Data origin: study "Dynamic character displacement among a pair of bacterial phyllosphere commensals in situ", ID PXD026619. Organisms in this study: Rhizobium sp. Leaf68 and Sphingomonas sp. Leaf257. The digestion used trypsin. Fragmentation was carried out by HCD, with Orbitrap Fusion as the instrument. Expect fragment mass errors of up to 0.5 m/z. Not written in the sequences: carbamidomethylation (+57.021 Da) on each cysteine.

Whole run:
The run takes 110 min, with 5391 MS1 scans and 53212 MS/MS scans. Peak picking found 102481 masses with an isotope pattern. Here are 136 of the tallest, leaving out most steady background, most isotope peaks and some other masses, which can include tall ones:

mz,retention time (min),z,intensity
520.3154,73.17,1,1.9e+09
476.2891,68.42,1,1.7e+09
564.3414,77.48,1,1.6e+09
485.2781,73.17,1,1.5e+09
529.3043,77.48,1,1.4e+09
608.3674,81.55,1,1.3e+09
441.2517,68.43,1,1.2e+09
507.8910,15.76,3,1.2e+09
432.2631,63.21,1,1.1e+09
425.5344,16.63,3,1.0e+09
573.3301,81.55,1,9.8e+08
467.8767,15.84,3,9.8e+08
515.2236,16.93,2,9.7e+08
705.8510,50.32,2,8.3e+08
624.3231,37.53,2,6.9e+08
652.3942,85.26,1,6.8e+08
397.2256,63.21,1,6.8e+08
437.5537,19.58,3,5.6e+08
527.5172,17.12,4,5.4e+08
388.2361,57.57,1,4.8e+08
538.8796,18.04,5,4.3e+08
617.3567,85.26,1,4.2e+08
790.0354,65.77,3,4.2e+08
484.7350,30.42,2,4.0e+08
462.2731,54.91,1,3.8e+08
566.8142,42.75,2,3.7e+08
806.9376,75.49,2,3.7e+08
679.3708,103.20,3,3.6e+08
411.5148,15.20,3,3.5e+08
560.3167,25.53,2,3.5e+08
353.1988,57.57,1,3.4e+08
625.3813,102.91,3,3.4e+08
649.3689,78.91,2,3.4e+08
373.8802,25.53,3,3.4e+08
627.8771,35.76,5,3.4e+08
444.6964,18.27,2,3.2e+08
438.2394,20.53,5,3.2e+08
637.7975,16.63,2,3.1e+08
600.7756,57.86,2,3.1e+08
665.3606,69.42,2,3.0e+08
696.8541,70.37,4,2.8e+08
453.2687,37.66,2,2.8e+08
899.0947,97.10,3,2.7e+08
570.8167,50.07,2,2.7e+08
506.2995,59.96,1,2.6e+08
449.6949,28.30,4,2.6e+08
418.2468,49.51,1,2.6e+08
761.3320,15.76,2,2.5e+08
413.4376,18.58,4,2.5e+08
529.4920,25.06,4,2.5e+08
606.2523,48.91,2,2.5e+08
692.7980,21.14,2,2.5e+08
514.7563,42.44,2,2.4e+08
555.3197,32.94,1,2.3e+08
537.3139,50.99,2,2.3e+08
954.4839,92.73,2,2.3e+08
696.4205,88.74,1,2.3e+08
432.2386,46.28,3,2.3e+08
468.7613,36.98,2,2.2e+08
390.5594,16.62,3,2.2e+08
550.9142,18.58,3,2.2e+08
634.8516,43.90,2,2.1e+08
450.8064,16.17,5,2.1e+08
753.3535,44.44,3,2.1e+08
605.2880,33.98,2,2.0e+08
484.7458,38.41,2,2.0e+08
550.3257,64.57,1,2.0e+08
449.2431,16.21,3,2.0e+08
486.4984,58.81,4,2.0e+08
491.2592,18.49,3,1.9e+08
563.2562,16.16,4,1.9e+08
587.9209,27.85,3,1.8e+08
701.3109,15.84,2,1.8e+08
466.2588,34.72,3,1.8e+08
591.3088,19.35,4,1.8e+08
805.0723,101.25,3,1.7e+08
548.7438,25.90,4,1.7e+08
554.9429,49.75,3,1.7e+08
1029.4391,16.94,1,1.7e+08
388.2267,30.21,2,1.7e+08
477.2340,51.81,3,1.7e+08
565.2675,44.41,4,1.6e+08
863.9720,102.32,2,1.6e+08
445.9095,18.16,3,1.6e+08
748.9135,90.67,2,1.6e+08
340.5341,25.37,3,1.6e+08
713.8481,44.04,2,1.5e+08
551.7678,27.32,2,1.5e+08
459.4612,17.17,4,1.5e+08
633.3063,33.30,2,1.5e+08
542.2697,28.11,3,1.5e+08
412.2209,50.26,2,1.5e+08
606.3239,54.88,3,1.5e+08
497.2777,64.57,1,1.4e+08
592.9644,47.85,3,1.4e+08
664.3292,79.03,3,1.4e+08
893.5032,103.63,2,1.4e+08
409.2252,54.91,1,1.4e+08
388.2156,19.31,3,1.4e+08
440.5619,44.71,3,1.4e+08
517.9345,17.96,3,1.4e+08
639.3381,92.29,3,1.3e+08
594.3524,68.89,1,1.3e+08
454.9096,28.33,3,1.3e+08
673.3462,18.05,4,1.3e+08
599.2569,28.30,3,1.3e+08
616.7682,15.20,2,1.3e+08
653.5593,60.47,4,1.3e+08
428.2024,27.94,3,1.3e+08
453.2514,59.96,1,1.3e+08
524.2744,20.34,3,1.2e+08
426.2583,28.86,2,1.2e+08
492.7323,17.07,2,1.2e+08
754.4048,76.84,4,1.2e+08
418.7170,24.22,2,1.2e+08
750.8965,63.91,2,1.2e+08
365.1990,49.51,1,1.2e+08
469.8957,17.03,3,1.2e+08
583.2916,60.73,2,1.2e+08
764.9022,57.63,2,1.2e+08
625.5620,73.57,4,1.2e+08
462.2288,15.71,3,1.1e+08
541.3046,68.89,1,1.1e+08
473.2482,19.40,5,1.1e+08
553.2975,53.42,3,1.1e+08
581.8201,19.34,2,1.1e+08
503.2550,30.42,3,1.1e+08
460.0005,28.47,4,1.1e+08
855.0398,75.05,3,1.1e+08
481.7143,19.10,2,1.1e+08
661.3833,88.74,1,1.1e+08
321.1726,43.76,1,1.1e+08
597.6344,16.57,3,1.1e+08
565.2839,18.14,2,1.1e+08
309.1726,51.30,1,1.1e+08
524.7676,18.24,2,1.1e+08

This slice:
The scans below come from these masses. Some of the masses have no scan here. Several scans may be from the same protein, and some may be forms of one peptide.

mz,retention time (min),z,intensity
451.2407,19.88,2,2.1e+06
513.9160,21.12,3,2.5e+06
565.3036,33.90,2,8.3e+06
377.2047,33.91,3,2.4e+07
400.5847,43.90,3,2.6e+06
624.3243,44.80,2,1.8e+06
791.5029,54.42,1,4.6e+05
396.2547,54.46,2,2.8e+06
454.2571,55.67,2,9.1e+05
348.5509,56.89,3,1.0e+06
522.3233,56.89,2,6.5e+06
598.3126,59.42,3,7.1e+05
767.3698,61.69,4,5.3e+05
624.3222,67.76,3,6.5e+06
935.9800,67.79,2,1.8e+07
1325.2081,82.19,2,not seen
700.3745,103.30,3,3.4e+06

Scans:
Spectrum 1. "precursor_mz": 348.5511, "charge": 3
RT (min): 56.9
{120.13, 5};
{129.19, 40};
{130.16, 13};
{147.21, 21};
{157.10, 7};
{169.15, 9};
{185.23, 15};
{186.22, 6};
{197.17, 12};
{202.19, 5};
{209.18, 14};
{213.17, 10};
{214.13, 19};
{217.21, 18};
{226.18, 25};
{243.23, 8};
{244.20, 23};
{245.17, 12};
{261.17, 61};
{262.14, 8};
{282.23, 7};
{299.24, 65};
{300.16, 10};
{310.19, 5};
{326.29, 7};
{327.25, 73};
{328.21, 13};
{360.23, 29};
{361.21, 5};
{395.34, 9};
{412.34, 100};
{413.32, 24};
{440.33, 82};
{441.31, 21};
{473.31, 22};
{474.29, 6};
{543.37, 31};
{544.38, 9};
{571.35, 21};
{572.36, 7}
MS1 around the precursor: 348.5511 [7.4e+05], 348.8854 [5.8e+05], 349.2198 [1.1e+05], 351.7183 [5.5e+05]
Peak assignments:
m/z 147.21: y1
m/z 261.17: y2
m/z 360.23: y3
m/z 473.31: y4
m/z 214.13: b2
m/z 327.25: b3
m/z 440.33: b4
m/z 571.35: b5
m/z 310.19: b3-NH3
m/z 299.24: a3
m/z 129.19: a1 or y1-H2O
m/z 361.21: y3 isotope
m/z 441.31: b4 isotope
m/z 474.29: y4 isotope
m/z 572.36: b5 isotope
Possible peptides:
#1 RGLLMLVNK 99%

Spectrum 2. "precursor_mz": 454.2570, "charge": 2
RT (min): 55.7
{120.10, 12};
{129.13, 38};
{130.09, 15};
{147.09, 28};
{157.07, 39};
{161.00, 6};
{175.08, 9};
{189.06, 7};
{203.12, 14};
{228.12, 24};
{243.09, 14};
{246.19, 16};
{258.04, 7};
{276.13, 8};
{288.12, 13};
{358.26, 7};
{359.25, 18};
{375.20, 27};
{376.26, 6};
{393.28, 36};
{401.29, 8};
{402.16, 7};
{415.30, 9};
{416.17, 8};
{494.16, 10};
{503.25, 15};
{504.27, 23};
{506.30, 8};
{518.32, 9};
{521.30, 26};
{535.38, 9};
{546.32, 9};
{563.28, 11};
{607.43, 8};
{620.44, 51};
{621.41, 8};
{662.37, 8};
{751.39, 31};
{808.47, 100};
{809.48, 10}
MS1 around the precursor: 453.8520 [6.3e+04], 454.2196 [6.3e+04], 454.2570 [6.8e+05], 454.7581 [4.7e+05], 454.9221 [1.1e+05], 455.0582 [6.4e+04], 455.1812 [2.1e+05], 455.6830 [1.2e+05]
Peak assignments:
m/z 147.09: y1
m/z 246.19: y2
m/z 393.28: y3
m/z 521.30: y4
m/z 620.44: y5
m/z 751.39: y6
m/z 808.47: y7
m/z 157.07: b2
m/z 288.12: b3
m/z 662.37: b6
m/z 228.12: y2-H2O
m/z 375.20: y3-H2O
m/z 503.25: y4-H2O
m/z 504.27: y4-NH3
m/z 129.13: a2
m/z 359.25: a4
m/z 120.10: imm. F
m/z 621.41: y5 isotope
m/z 809.48: y7 isotope
Possible peptides:
#1 VGMVQFVK 99%

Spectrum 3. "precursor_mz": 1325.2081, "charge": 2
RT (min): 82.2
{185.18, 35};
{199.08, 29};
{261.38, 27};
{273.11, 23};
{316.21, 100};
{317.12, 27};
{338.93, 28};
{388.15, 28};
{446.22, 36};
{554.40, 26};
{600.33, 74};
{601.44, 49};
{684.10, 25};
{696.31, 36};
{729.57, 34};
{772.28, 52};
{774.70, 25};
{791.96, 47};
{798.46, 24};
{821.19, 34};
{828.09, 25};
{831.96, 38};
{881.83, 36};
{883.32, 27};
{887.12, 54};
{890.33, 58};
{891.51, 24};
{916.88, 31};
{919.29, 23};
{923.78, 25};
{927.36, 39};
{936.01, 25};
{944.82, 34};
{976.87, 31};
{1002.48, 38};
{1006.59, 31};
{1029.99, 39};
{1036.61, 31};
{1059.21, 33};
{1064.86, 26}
Peak assignments: no ion series assigned
Possible peptides: not identified

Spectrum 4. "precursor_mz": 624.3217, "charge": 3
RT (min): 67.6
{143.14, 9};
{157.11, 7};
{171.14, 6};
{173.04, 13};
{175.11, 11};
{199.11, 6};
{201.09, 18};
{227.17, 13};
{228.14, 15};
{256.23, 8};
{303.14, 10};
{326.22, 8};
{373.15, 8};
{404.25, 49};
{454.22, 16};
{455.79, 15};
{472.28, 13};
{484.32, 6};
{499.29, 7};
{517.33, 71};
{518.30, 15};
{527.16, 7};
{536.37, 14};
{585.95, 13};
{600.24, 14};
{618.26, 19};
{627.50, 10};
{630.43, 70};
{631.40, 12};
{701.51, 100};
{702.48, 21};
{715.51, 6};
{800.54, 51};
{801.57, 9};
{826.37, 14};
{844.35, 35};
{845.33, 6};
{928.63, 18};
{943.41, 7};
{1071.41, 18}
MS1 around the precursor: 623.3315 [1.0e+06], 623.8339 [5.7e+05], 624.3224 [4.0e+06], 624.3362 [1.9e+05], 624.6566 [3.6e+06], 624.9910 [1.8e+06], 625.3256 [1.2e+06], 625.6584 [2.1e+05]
Peak assignments:
m/z 175.11: y1
m/z 303.14: y2
m/z 404.25: y3
m/z 517.33: y4
m/z 630.43: y5
m/z 701.51: y6
m/z 800.54: y7
m/z 928.63: y8
m/z 627.50: y11 2+
m/z 201.09: b2
m/z 373.15: b4
m/z 618.26: b7
m/z 844.35: b9
m/z 943.41: b10
m/z 472.28: b10 2+
m/z 1071.41: b11
m/z 536.37: b11 2+
m/z 585.95: b12 2+
m/z 157.11: y1-H2O
m/z 499.29: y4-H2O
m/z 600.24: b7-H2O
m/z 826.37: b9-H2O
m/z 527.16: b11-H2O 2+
m/z 173.04: a2
m/z 518.30: y4 isotope
m/z 631.40: y5 isotope
m/z 702.48: y6 isotope
m/z 801.57: y7 isotope
m/z 845.33: b9 isotope
Possible peptides:
#1 AEGDTGSPEVQVAILTQR 99%

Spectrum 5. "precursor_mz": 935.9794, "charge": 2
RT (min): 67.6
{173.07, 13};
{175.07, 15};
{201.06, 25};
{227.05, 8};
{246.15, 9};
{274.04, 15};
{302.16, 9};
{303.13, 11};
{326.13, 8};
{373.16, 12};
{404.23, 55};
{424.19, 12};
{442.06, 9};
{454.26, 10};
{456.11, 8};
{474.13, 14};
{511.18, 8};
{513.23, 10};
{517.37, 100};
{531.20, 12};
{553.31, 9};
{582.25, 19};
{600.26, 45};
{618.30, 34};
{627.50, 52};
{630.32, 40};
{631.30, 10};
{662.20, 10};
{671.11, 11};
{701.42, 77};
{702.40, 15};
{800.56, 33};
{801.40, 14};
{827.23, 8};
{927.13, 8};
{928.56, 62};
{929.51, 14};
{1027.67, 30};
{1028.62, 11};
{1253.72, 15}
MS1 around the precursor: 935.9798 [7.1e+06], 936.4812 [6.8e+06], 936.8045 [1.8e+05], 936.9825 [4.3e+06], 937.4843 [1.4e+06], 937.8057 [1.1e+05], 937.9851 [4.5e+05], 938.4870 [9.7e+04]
Same neutral mass as scan 4, at another charge and at about the same time. The peaks in common include that scan's y2, y3, y4, y5, y6, y7, y8 and y11 2+.
Peak assignments:
m/z 175.07: y1
m/z 303.13: y2
m/z 404.23: y3
m/z 517.37: y4
m/z 630.32: y5
m/z 701.42: y6
m/z 800.56: y7
m/z 928.56: y8
m/z 1027.67: y9
m/z 1253.72: y11
m/z 627.50: y11 2+
m/z 671.11: y12 2+
m/z 201.06: b2
m/z 373.16: b4
m/z 474.13: b5
m/z 531.20: b6
m/z 618.30: b7
m/z 456.11: b5-H2O
m/z 513.23: b6-H2O
m/z 600.26: b7-H2O
m/z 173.07: a2
m/z 927.13: p-H2O 2+
m/z 631.30: y5 isotope
m/z 702.40: y6 isotope
m/z 801.40: y7 isotope
m/z 929.51: y8 isotope
m/z 1028.62: y9 isotope
Possible peptides:
#1 AEGDTGSPEVQVAILTQR 99%

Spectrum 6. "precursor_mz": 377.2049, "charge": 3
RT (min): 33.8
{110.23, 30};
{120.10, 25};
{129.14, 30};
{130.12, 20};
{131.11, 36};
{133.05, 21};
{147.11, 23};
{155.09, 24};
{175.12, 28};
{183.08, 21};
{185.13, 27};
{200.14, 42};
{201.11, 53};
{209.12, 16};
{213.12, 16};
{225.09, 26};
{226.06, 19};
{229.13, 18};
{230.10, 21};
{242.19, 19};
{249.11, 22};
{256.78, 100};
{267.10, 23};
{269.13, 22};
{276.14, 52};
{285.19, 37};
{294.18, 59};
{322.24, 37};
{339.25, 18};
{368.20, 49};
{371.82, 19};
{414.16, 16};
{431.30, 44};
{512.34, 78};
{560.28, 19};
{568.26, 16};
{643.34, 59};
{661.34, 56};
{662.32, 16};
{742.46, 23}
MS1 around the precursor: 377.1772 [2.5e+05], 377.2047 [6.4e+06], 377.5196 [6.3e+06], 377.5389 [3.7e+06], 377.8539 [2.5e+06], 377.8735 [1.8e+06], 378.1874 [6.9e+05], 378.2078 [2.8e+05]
Peak assignments:
m/z 147.11: y1
m/z 294.18: y2
m/z 431.30: y3
m/z 560.28: y4
m/z 661.34: y5
m/z 242.19: b2
m/z 129.14: y1-H2O
m/z 276.14: y2-H2O
m/z 414.16: y3-NH3
m/z 225.09: b2-NH3
m/z 339.25: b3-NH3
m/z 110.23: imm. H
m/z 120.10: imm. F
m/z 662.32: y5 isotope
Possible peptides:
#1 IQNLTEHFK 99%

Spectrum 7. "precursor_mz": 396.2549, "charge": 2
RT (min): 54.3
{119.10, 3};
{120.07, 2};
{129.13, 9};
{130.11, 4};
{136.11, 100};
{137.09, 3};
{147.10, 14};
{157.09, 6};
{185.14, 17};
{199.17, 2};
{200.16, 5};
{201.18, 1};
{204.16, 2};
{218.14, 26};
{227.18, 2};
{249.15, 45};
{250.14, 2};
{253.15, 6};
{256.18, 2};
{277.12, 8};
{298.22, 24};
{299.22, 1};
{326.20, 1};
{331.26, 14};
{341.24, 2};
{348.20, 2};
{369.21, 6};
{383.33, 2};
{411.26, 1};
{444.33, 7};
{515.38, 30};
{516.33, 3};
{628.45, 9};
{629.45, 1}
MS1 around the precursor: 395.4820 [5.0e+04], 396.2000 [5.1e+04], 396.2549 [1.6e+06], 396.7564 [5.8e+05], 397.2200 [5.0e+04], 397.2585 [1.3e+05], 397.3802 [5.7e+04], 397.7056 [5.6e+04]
Peak assignments:
m/z 147.10: y1
m/z 218.14: y2
m/z 331.26: y3
m/z 444.33: y4
m/z 515.38: y5
m/z 628.45: y6
m/z 277.12: b2
m/z 348.20: b3
m/z 129.13: y1-H2O
m/z 200.16: y2-H2O
m/z 249.15: a2
m/z 516.33: y5 isotope
m/z 629.45: y6 isotope
Possible peptides:
#1 YLALIAK 99%

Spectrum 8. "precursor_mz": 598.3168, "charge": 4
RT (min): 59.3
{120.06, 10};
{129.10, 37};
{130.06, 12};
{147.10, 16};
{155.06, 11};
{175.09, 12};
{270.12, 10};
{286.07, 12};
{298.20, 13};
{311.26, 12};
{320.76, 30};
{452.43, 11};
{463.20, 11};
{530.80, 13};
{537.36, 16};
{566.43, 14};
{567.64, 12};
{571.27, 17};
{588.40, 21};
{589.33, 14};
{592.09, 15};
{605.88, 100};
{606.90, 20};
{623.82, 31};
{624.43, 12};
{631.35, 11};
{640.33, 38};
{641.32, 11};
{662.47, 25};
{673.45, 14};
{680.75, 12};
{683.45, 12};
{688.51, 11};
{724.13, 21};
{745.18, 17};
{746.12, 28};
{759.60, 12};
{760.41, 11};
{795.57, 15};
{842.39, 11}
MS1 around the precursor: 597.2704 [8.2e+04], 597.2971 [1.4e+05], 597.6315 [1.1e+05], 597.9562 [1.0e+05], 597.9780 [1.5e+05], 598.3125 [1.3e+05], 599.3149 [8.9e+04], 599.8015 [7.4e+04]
Peak assignments: no ion series assigned
Possible peptides: no confident match

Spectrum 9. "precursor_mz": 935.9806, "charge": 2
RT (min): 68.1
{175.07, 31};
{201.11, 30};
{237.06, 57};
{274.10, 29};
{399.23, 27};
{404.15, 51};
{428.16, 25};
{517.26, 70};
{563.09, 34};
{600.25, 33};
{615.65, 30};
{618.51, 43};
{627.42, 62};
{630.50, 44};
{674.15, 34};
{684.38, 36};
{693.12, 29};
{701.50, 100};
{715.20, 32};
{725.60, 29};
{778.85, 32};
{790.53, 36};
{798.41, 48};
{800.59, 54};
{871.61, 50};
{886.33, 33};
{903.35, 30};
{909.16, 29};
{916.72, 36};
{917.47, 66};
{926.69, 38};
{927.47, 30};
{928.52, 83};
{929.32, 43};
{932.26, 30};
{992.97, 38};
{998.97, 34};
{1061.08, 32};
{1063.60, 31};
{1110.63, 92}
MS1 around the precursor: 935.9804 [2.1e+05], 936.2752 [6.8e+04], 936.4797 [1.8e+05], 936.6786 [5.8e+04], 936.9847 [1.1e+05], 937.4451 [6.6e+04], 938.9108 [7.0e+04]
Same precursor as scan 5. Shared peaks include that scan's y1, y3, y4, y5, y6, y7, y8 and y11 2+.
Peak assignments:
m/z 175.07: y1
m/z 404.15: y3
m/z 517.26: y4
m/z 630.50: y5
m/z 701.50: y6
m/z 800.59: y7
m/z 928.52: y8
m/z 627.42: y11 2+
m/z 201.11: b2
m/z 715.20: b8
m/z 600.25: b7-H2O
m/z 926.69: p-H2O 2+
Possible peptides:
#1 AEGDTGSPEVQVAILTQR 99%

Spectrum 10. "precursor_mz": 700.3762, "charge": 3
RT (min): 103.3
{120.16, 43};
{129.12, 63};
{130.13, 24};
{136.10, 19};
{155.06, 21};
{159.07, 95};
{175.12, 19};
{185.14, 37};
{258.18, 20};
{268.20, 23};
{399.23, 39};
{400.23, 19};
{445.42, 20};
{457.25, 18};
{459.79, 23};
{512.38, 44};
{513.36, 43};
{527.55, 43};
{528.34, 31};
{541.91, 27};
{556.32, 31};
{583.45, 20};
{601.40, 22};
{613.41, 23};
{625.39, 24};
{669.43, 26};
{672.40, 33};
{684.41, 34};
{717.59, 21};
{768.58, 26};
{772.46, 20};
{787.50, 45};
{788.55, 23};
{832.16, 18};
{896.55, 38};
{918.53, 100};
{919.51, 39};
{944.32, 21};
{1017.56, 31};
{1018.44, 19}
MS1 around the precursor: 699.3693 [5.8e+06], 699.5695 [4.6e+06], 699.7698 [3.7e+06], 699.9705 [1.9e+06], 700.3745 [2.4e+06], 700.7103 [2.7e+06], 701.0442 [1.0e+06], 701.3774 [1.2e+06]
Peak assignments: no ion series assigned
Possible peptides: none found

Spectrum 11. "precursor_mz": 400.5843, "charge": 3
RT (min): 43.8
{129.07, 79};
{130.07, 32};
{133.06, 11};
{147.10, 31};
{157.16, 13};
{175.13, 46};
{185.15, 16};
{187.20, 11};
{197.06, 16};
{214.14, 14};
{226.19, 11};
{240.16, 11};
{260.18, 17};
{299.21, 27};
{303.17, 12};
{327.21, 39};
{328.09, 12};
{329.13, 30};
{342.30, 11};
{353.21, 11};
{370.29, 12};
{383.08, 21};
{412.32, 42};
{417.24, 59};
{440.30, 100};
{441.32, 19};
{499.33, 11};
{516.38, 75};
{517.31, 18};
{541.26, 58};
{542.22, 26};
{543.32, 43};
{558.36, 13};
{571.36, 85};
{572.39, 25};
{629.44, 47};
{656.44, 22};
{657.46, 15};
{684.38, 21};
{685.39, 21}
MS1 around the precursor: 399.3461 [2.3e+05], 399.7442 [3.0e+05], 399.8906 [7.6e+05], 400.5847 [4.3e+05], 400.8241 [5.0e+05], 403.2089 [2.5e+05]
Relative to scan 1, the neutral mass is about 156.10 Da heavier. Shared peaks include that scan's b2, b3, b4 and b5. Moved by the same mass: scan 1's y1 to 303.17 (y2 here), y2 to 417.24 (y3 here), y3 to 516.38 (y4 here), y4 to 629.44 (y5 here).
Peak assignments:
m/z 175.13: y1
m/z 303.17: y2
m/z 417.24: y3
m/z 516.38: y4
m/z 629.44: y5
m/z 214.14: b2
m/z 327.21: b3
m/z 440.30: b4
m/z 571.36: b5
m/z 684.38: b6
m/z 157.16: y1-H2O
m/z 499.33: y4-NH3
m/z 197.06: b2-NH3
m/z 129.07: a1
m/z 299.21: a3
m/z 441.32: b4 isotope
m/z 517.31: y4 isotope
m/z 572.39: b5 isotope
Possible peptides:
#1 RGLLMLVNKR 95%

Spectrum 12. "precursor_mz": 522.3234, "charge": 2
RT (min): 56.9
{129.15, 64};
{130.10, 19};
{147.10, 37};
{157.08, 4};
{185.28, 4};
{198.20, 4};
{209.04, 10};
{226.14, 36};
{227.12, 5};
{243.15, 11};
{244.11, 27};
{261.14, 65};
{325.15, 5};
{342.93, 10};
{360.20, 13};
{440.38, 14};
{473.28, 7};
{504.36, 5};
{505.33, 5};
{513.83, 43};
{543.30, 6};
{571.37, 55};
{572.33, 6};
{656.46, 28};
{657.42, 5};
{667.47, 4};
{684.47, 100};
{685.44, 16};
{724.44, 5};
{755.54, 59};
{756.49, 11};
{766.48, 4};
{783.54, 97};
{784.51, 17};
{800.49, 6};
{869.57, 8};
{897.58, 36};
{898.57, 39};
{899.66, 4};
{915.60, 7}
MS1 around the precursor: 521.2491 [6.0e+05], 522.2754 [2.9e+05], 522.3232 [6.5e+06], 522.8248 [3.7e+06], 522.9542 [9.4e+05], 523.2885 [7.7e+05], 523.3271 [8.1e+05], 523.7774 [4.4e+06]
The same neutral mass as scan 1, in a different charge state and at about the same time. Recurring here: scan 1's b4, b5, y1, y2, y3 and y4.
Peak assignments:
m/z 147.10: y1
m/z 261.14: y2
m/z 360.20: y3
m/z 473.28: y4
m/z 440.38: b4
m/z 571.37: b5
m/z 684.47: b6
m/z 342.93: b6 2+
m/z 783.54: b7
m/z 897.58: b8
m/z 243.15: y2-H2O
m/z 244.11: y2-NH3
m/z 667.47: b6-NH3
m/z 766.48: b7-NH3
m/z 129.15: a1
m/z 543.30: a5
m/z 656.46: a6
m/z 869.57: a8 or y8-H2O
m/z 572.33: b5 isotope
m/z 685.44: b6 isotope
m/z 784.51: b7 isotope
Possible peptides:
#1 RGLLMLVNK 99%

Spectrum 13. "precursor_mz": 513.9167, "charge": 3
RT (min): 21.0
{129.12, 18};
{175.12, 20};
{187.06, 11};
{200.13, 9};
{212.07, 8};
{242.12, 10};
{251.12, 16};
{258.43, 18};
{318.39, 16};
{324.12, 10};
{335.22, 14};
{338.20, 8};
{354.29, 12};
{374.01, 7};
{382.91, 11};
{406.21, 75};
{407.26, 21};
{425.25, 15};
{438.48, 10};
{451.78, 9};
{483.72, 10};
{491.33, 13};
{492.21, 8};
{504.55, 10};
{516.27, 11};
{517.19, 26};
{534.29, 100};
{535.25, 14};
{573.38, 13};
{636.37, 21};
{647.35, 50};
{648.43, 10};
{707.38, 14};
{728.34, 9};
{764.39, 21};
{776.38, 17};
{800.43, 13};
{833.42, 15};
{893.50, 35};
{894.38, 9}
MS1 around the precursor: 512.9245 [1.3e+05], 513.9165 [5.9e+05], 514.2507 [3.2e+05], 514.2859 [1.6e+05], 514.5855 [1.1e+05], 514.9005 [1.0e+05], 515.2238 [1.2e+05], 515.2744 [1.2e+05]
Peak assignments:
m/z 175.12: y1
m/z 335.22: y2
m/z 406.21: y3
m/z 534.29: y4
m/z 647.35: y5
m/z 776.38: y6
m/z 833.42: y7
m/z 251.12: b2
m/z 338.20: b3
m/z 425.25: b4
m/z 636.37: b6
m/z 707.38: b7
m/z 354.29: b7 2+
m/z 764.39: b8
m/z 382.91: b8 2+
m/z 893.50: b9
m/z 516.27: y4-H2O
m/z 438.48: b9-H2O 2+
m/z 535.25: y4 isotope
m/z 648.43: y5 isotope
m/z 894.38: b9 isotope
Possible peptides:
#1 IHSSPNAGEIQACR 99%

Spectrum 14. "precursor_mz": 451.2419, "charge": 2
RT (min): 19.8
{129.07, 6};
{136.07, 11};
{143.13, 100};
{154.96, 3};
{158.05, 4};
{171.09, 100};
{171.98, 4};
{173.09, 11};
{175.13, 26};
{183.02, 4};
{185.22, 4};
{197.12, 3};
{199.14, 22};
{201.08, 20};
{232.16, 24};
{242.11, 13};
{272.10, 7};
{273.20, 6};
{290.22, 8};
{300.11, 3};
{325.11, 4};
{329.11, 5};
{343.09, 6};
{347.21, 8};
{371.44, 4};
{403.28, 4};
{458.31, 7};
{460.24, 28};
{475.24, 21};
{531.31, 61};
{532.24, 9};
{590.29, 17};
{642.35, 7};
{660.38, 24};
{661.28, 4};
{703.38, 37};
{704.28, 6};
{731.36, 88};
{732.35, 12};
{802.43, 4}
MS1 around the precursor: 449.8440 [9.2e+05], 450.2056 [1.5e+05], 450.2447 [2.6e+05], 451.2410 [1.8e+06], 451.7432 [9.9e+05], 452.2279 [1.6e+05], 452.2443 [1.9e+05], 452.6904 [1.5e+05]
Peak assignments:
m/z 175.13: y1
m/z 290.22: y2
m/z 403.28: y3
m/z 460.24: y4
m/z 531.31: y5
m/z 660.38: y6
m/z 731.36: y7
m/z 171.09: b2
m/z 242.11: b3
m/z 158.05: y1-NH3
m/z 272.10: y2-H2O
m/z 642.35: y6-H2O
m/z 143.13: a2
m/z 532.24: y5 isotope
m/z 661.28: y6 isotope
m/z 732.35: y7 isotope
Possible peptides:
#1 AVAEAGIDR 99%

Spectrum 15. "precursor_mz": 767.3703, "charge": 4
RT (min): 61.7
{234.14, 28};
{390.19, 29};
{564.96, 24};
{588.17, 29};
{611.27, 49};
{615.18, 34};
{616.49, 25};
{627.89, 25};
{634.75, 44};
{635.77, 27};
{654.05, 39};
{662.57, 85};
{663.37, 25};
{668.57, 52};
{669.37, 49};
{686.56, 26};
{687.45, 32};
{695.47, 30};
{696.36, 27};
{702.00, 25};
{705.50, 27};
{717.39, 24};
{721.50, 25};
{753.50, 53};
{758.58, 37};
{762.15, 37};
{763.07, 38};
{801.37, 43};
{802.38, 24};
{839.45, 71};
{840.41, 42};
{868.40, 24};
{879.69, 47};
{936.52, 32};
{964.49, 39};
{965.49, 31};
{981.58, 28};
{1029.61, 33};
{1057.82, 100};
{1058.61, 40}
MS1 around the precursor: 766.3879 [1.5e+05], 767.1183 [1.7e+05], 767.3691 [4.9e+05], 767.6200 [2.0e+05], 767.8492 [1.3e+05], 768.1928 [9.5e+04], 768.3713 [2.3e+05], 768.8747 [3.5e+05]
Peak assignments: no ion series assigned
Possible peptides: no reliable match

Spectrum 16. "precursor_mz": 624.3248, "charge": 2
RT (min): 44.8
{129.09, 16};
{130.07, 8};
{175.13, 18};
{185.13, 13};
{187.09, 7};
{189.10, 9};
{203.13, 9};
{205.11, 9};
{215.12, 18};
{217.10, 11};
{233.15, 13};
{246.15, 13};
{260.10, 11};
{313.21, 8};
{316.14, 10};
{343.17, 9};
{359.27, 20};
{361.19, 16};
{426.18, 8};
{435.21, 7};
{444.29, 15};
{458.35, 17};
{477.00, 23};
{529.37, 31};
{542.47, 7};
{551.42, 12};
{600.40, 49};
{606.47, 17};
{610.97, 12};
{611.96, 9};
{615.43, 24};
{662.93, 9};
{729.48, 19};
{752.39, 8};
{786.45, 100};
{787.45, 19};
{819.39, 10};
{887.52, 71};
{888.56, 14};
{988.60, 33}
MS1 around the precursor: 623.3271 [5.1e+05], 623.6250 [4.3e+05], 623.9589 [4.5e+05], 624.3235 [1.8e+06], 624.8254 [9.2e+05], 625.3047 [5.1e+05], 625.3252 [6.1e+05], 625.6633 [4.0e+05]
Peak assignments:
m/z 175.13: y1
m/z 246.15: y2
m/z 359.27: y3
m/z 458.35: y4
m/z 529.37: y5
m/z 600.40: y6
m/z 729.48: y7
m/z 786.45: y8
m/z 887.52: y9
m/z 988.60: y10
m/z 129.09: b2
m/z 260.10: b3
m/z 361.19: b4
m/z 435.21: y9-H2O 2+
m/z 551.42: y11-H2O 2+
m/z 343.17: b4-H2O
m/z 444.29: b5-H2O or y9 2+
m/z 615.43: p-H2O 2+
m/z 787.45: y8 isotope
m/z 888.56: y9 isotope
Possible peptides:
#1 GAMTTGEAAVLAR 99%

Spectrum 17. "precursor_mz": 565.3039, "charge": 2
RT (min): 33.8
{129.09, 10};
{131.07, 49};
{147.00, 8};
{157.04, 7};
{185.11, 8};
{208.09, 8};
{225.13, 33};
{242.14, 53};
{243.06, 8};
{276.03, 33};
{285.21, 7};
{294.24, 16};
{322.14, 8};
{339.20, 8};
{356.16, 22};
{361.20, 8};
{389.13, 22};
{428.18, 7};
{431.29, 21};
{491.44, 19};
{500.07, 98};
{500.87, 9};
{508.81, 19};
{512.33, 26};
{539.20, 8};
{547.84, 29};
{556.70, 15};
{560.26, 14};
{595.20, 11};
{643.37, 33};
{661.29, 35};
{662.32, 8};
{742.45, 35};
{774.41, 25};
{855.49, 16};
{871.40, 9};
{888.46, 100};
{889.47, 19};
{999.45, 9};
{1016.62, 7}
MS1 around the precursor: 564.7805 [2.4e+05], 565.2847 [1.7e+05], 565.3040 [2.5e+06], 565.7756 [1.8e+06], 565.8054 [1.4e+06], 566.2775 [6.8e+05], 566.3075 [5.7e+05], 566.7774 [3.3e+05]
Same neutral mass as scan 6, at another charge and at about the same time. The peaks in common include scan 6's b2, y1, y2, y3, y4 and y5.
Peak assignments:
m/z 147.00: y1
m/z 294.24: y2
m/z 431.29: y3
m/z 560.26: y4
m/z 661.29: y5
m/z 774.41: y6
m/z 888.46: y7
m/z 1016.62: y8
m/z 508.81: y8 2+
m/z 242.14: b2
m/z 356.16: b3
m/z 129.09: y1-H2O
m/z 322.14: y5-H2O 2+
m/z 871.40: y7-NH3
m/z 999.45: y8-NH3
m/z 225.13: b2-NH3
m/z 339.20: b3-NH3
m/z 662.32: y5 isotope
m/z 889.47: y7 isotope
Possible peptides:
#1 IQNLTEHFK 99%

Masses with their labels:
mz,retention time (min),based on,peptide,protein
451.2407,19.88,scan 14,AVAEAGIDR,Type-4 uracil-DNA glycosylase (A0A7Y7UQZ8)
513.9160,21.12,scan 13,IHSSPNAGEIQACR,Type-4 uracil-DNA glycosylase (A0A7Y7UQZ8)
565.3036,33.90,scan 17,IQNLTEHFK,rpsO
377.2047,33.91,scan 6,IQNLTEHFK,rpsO
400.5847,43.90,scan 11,RGLLMLVNKR,rpsO
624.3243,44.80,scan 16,GAMTTGEAAVLAR,cobO
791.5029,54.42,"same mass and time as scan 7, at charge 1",YLALIAK,rpsO
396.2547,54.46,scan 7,YLALIAK,rpsO
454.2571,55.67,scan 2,VGMVQFVK,cobO
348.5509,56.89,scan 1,RGLLMLVNK,rpsO
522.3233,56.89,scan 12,RGLLMLVNK,rpsO
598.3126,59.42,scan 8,unknown,-
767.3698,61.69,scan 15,unknown,-
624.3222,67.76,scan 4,AEGDTGSPEVQVAILTQR,rpsO
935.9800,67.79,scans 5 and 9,AEGDTGSPEVQVAILTQR,rpsO
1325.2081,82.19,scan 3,unknown,-
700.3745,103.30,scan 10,unknown,-

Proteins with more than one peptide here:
- Scans 1, 4, 5, 6, 7, 9, 11, 12 and 17: 5 peptides of 30S ribosomal protein S15 (rpsO, A0ABU5LQN5, Sphingomonas sanguinis). These scans cover residues 18-44, 54-63 and 78-84 of its 89 residues.
- Scans 2 and 16: 2 peptides of Corrinoid adenosyltransferase (cobO, A0A7Y7QVC0, Sphingomonas sanguinis). These scans cover residues 61-81 of its 200 residues.
- Scans 13 and 14: 2 peptides of Type-4 uracil-DNA glycosylase (HKX05_15870, A0A7Y7UQZ8, Sphingomonas sanguinis). These scans cover residues 336-344 and 366-379 of its 466 residues.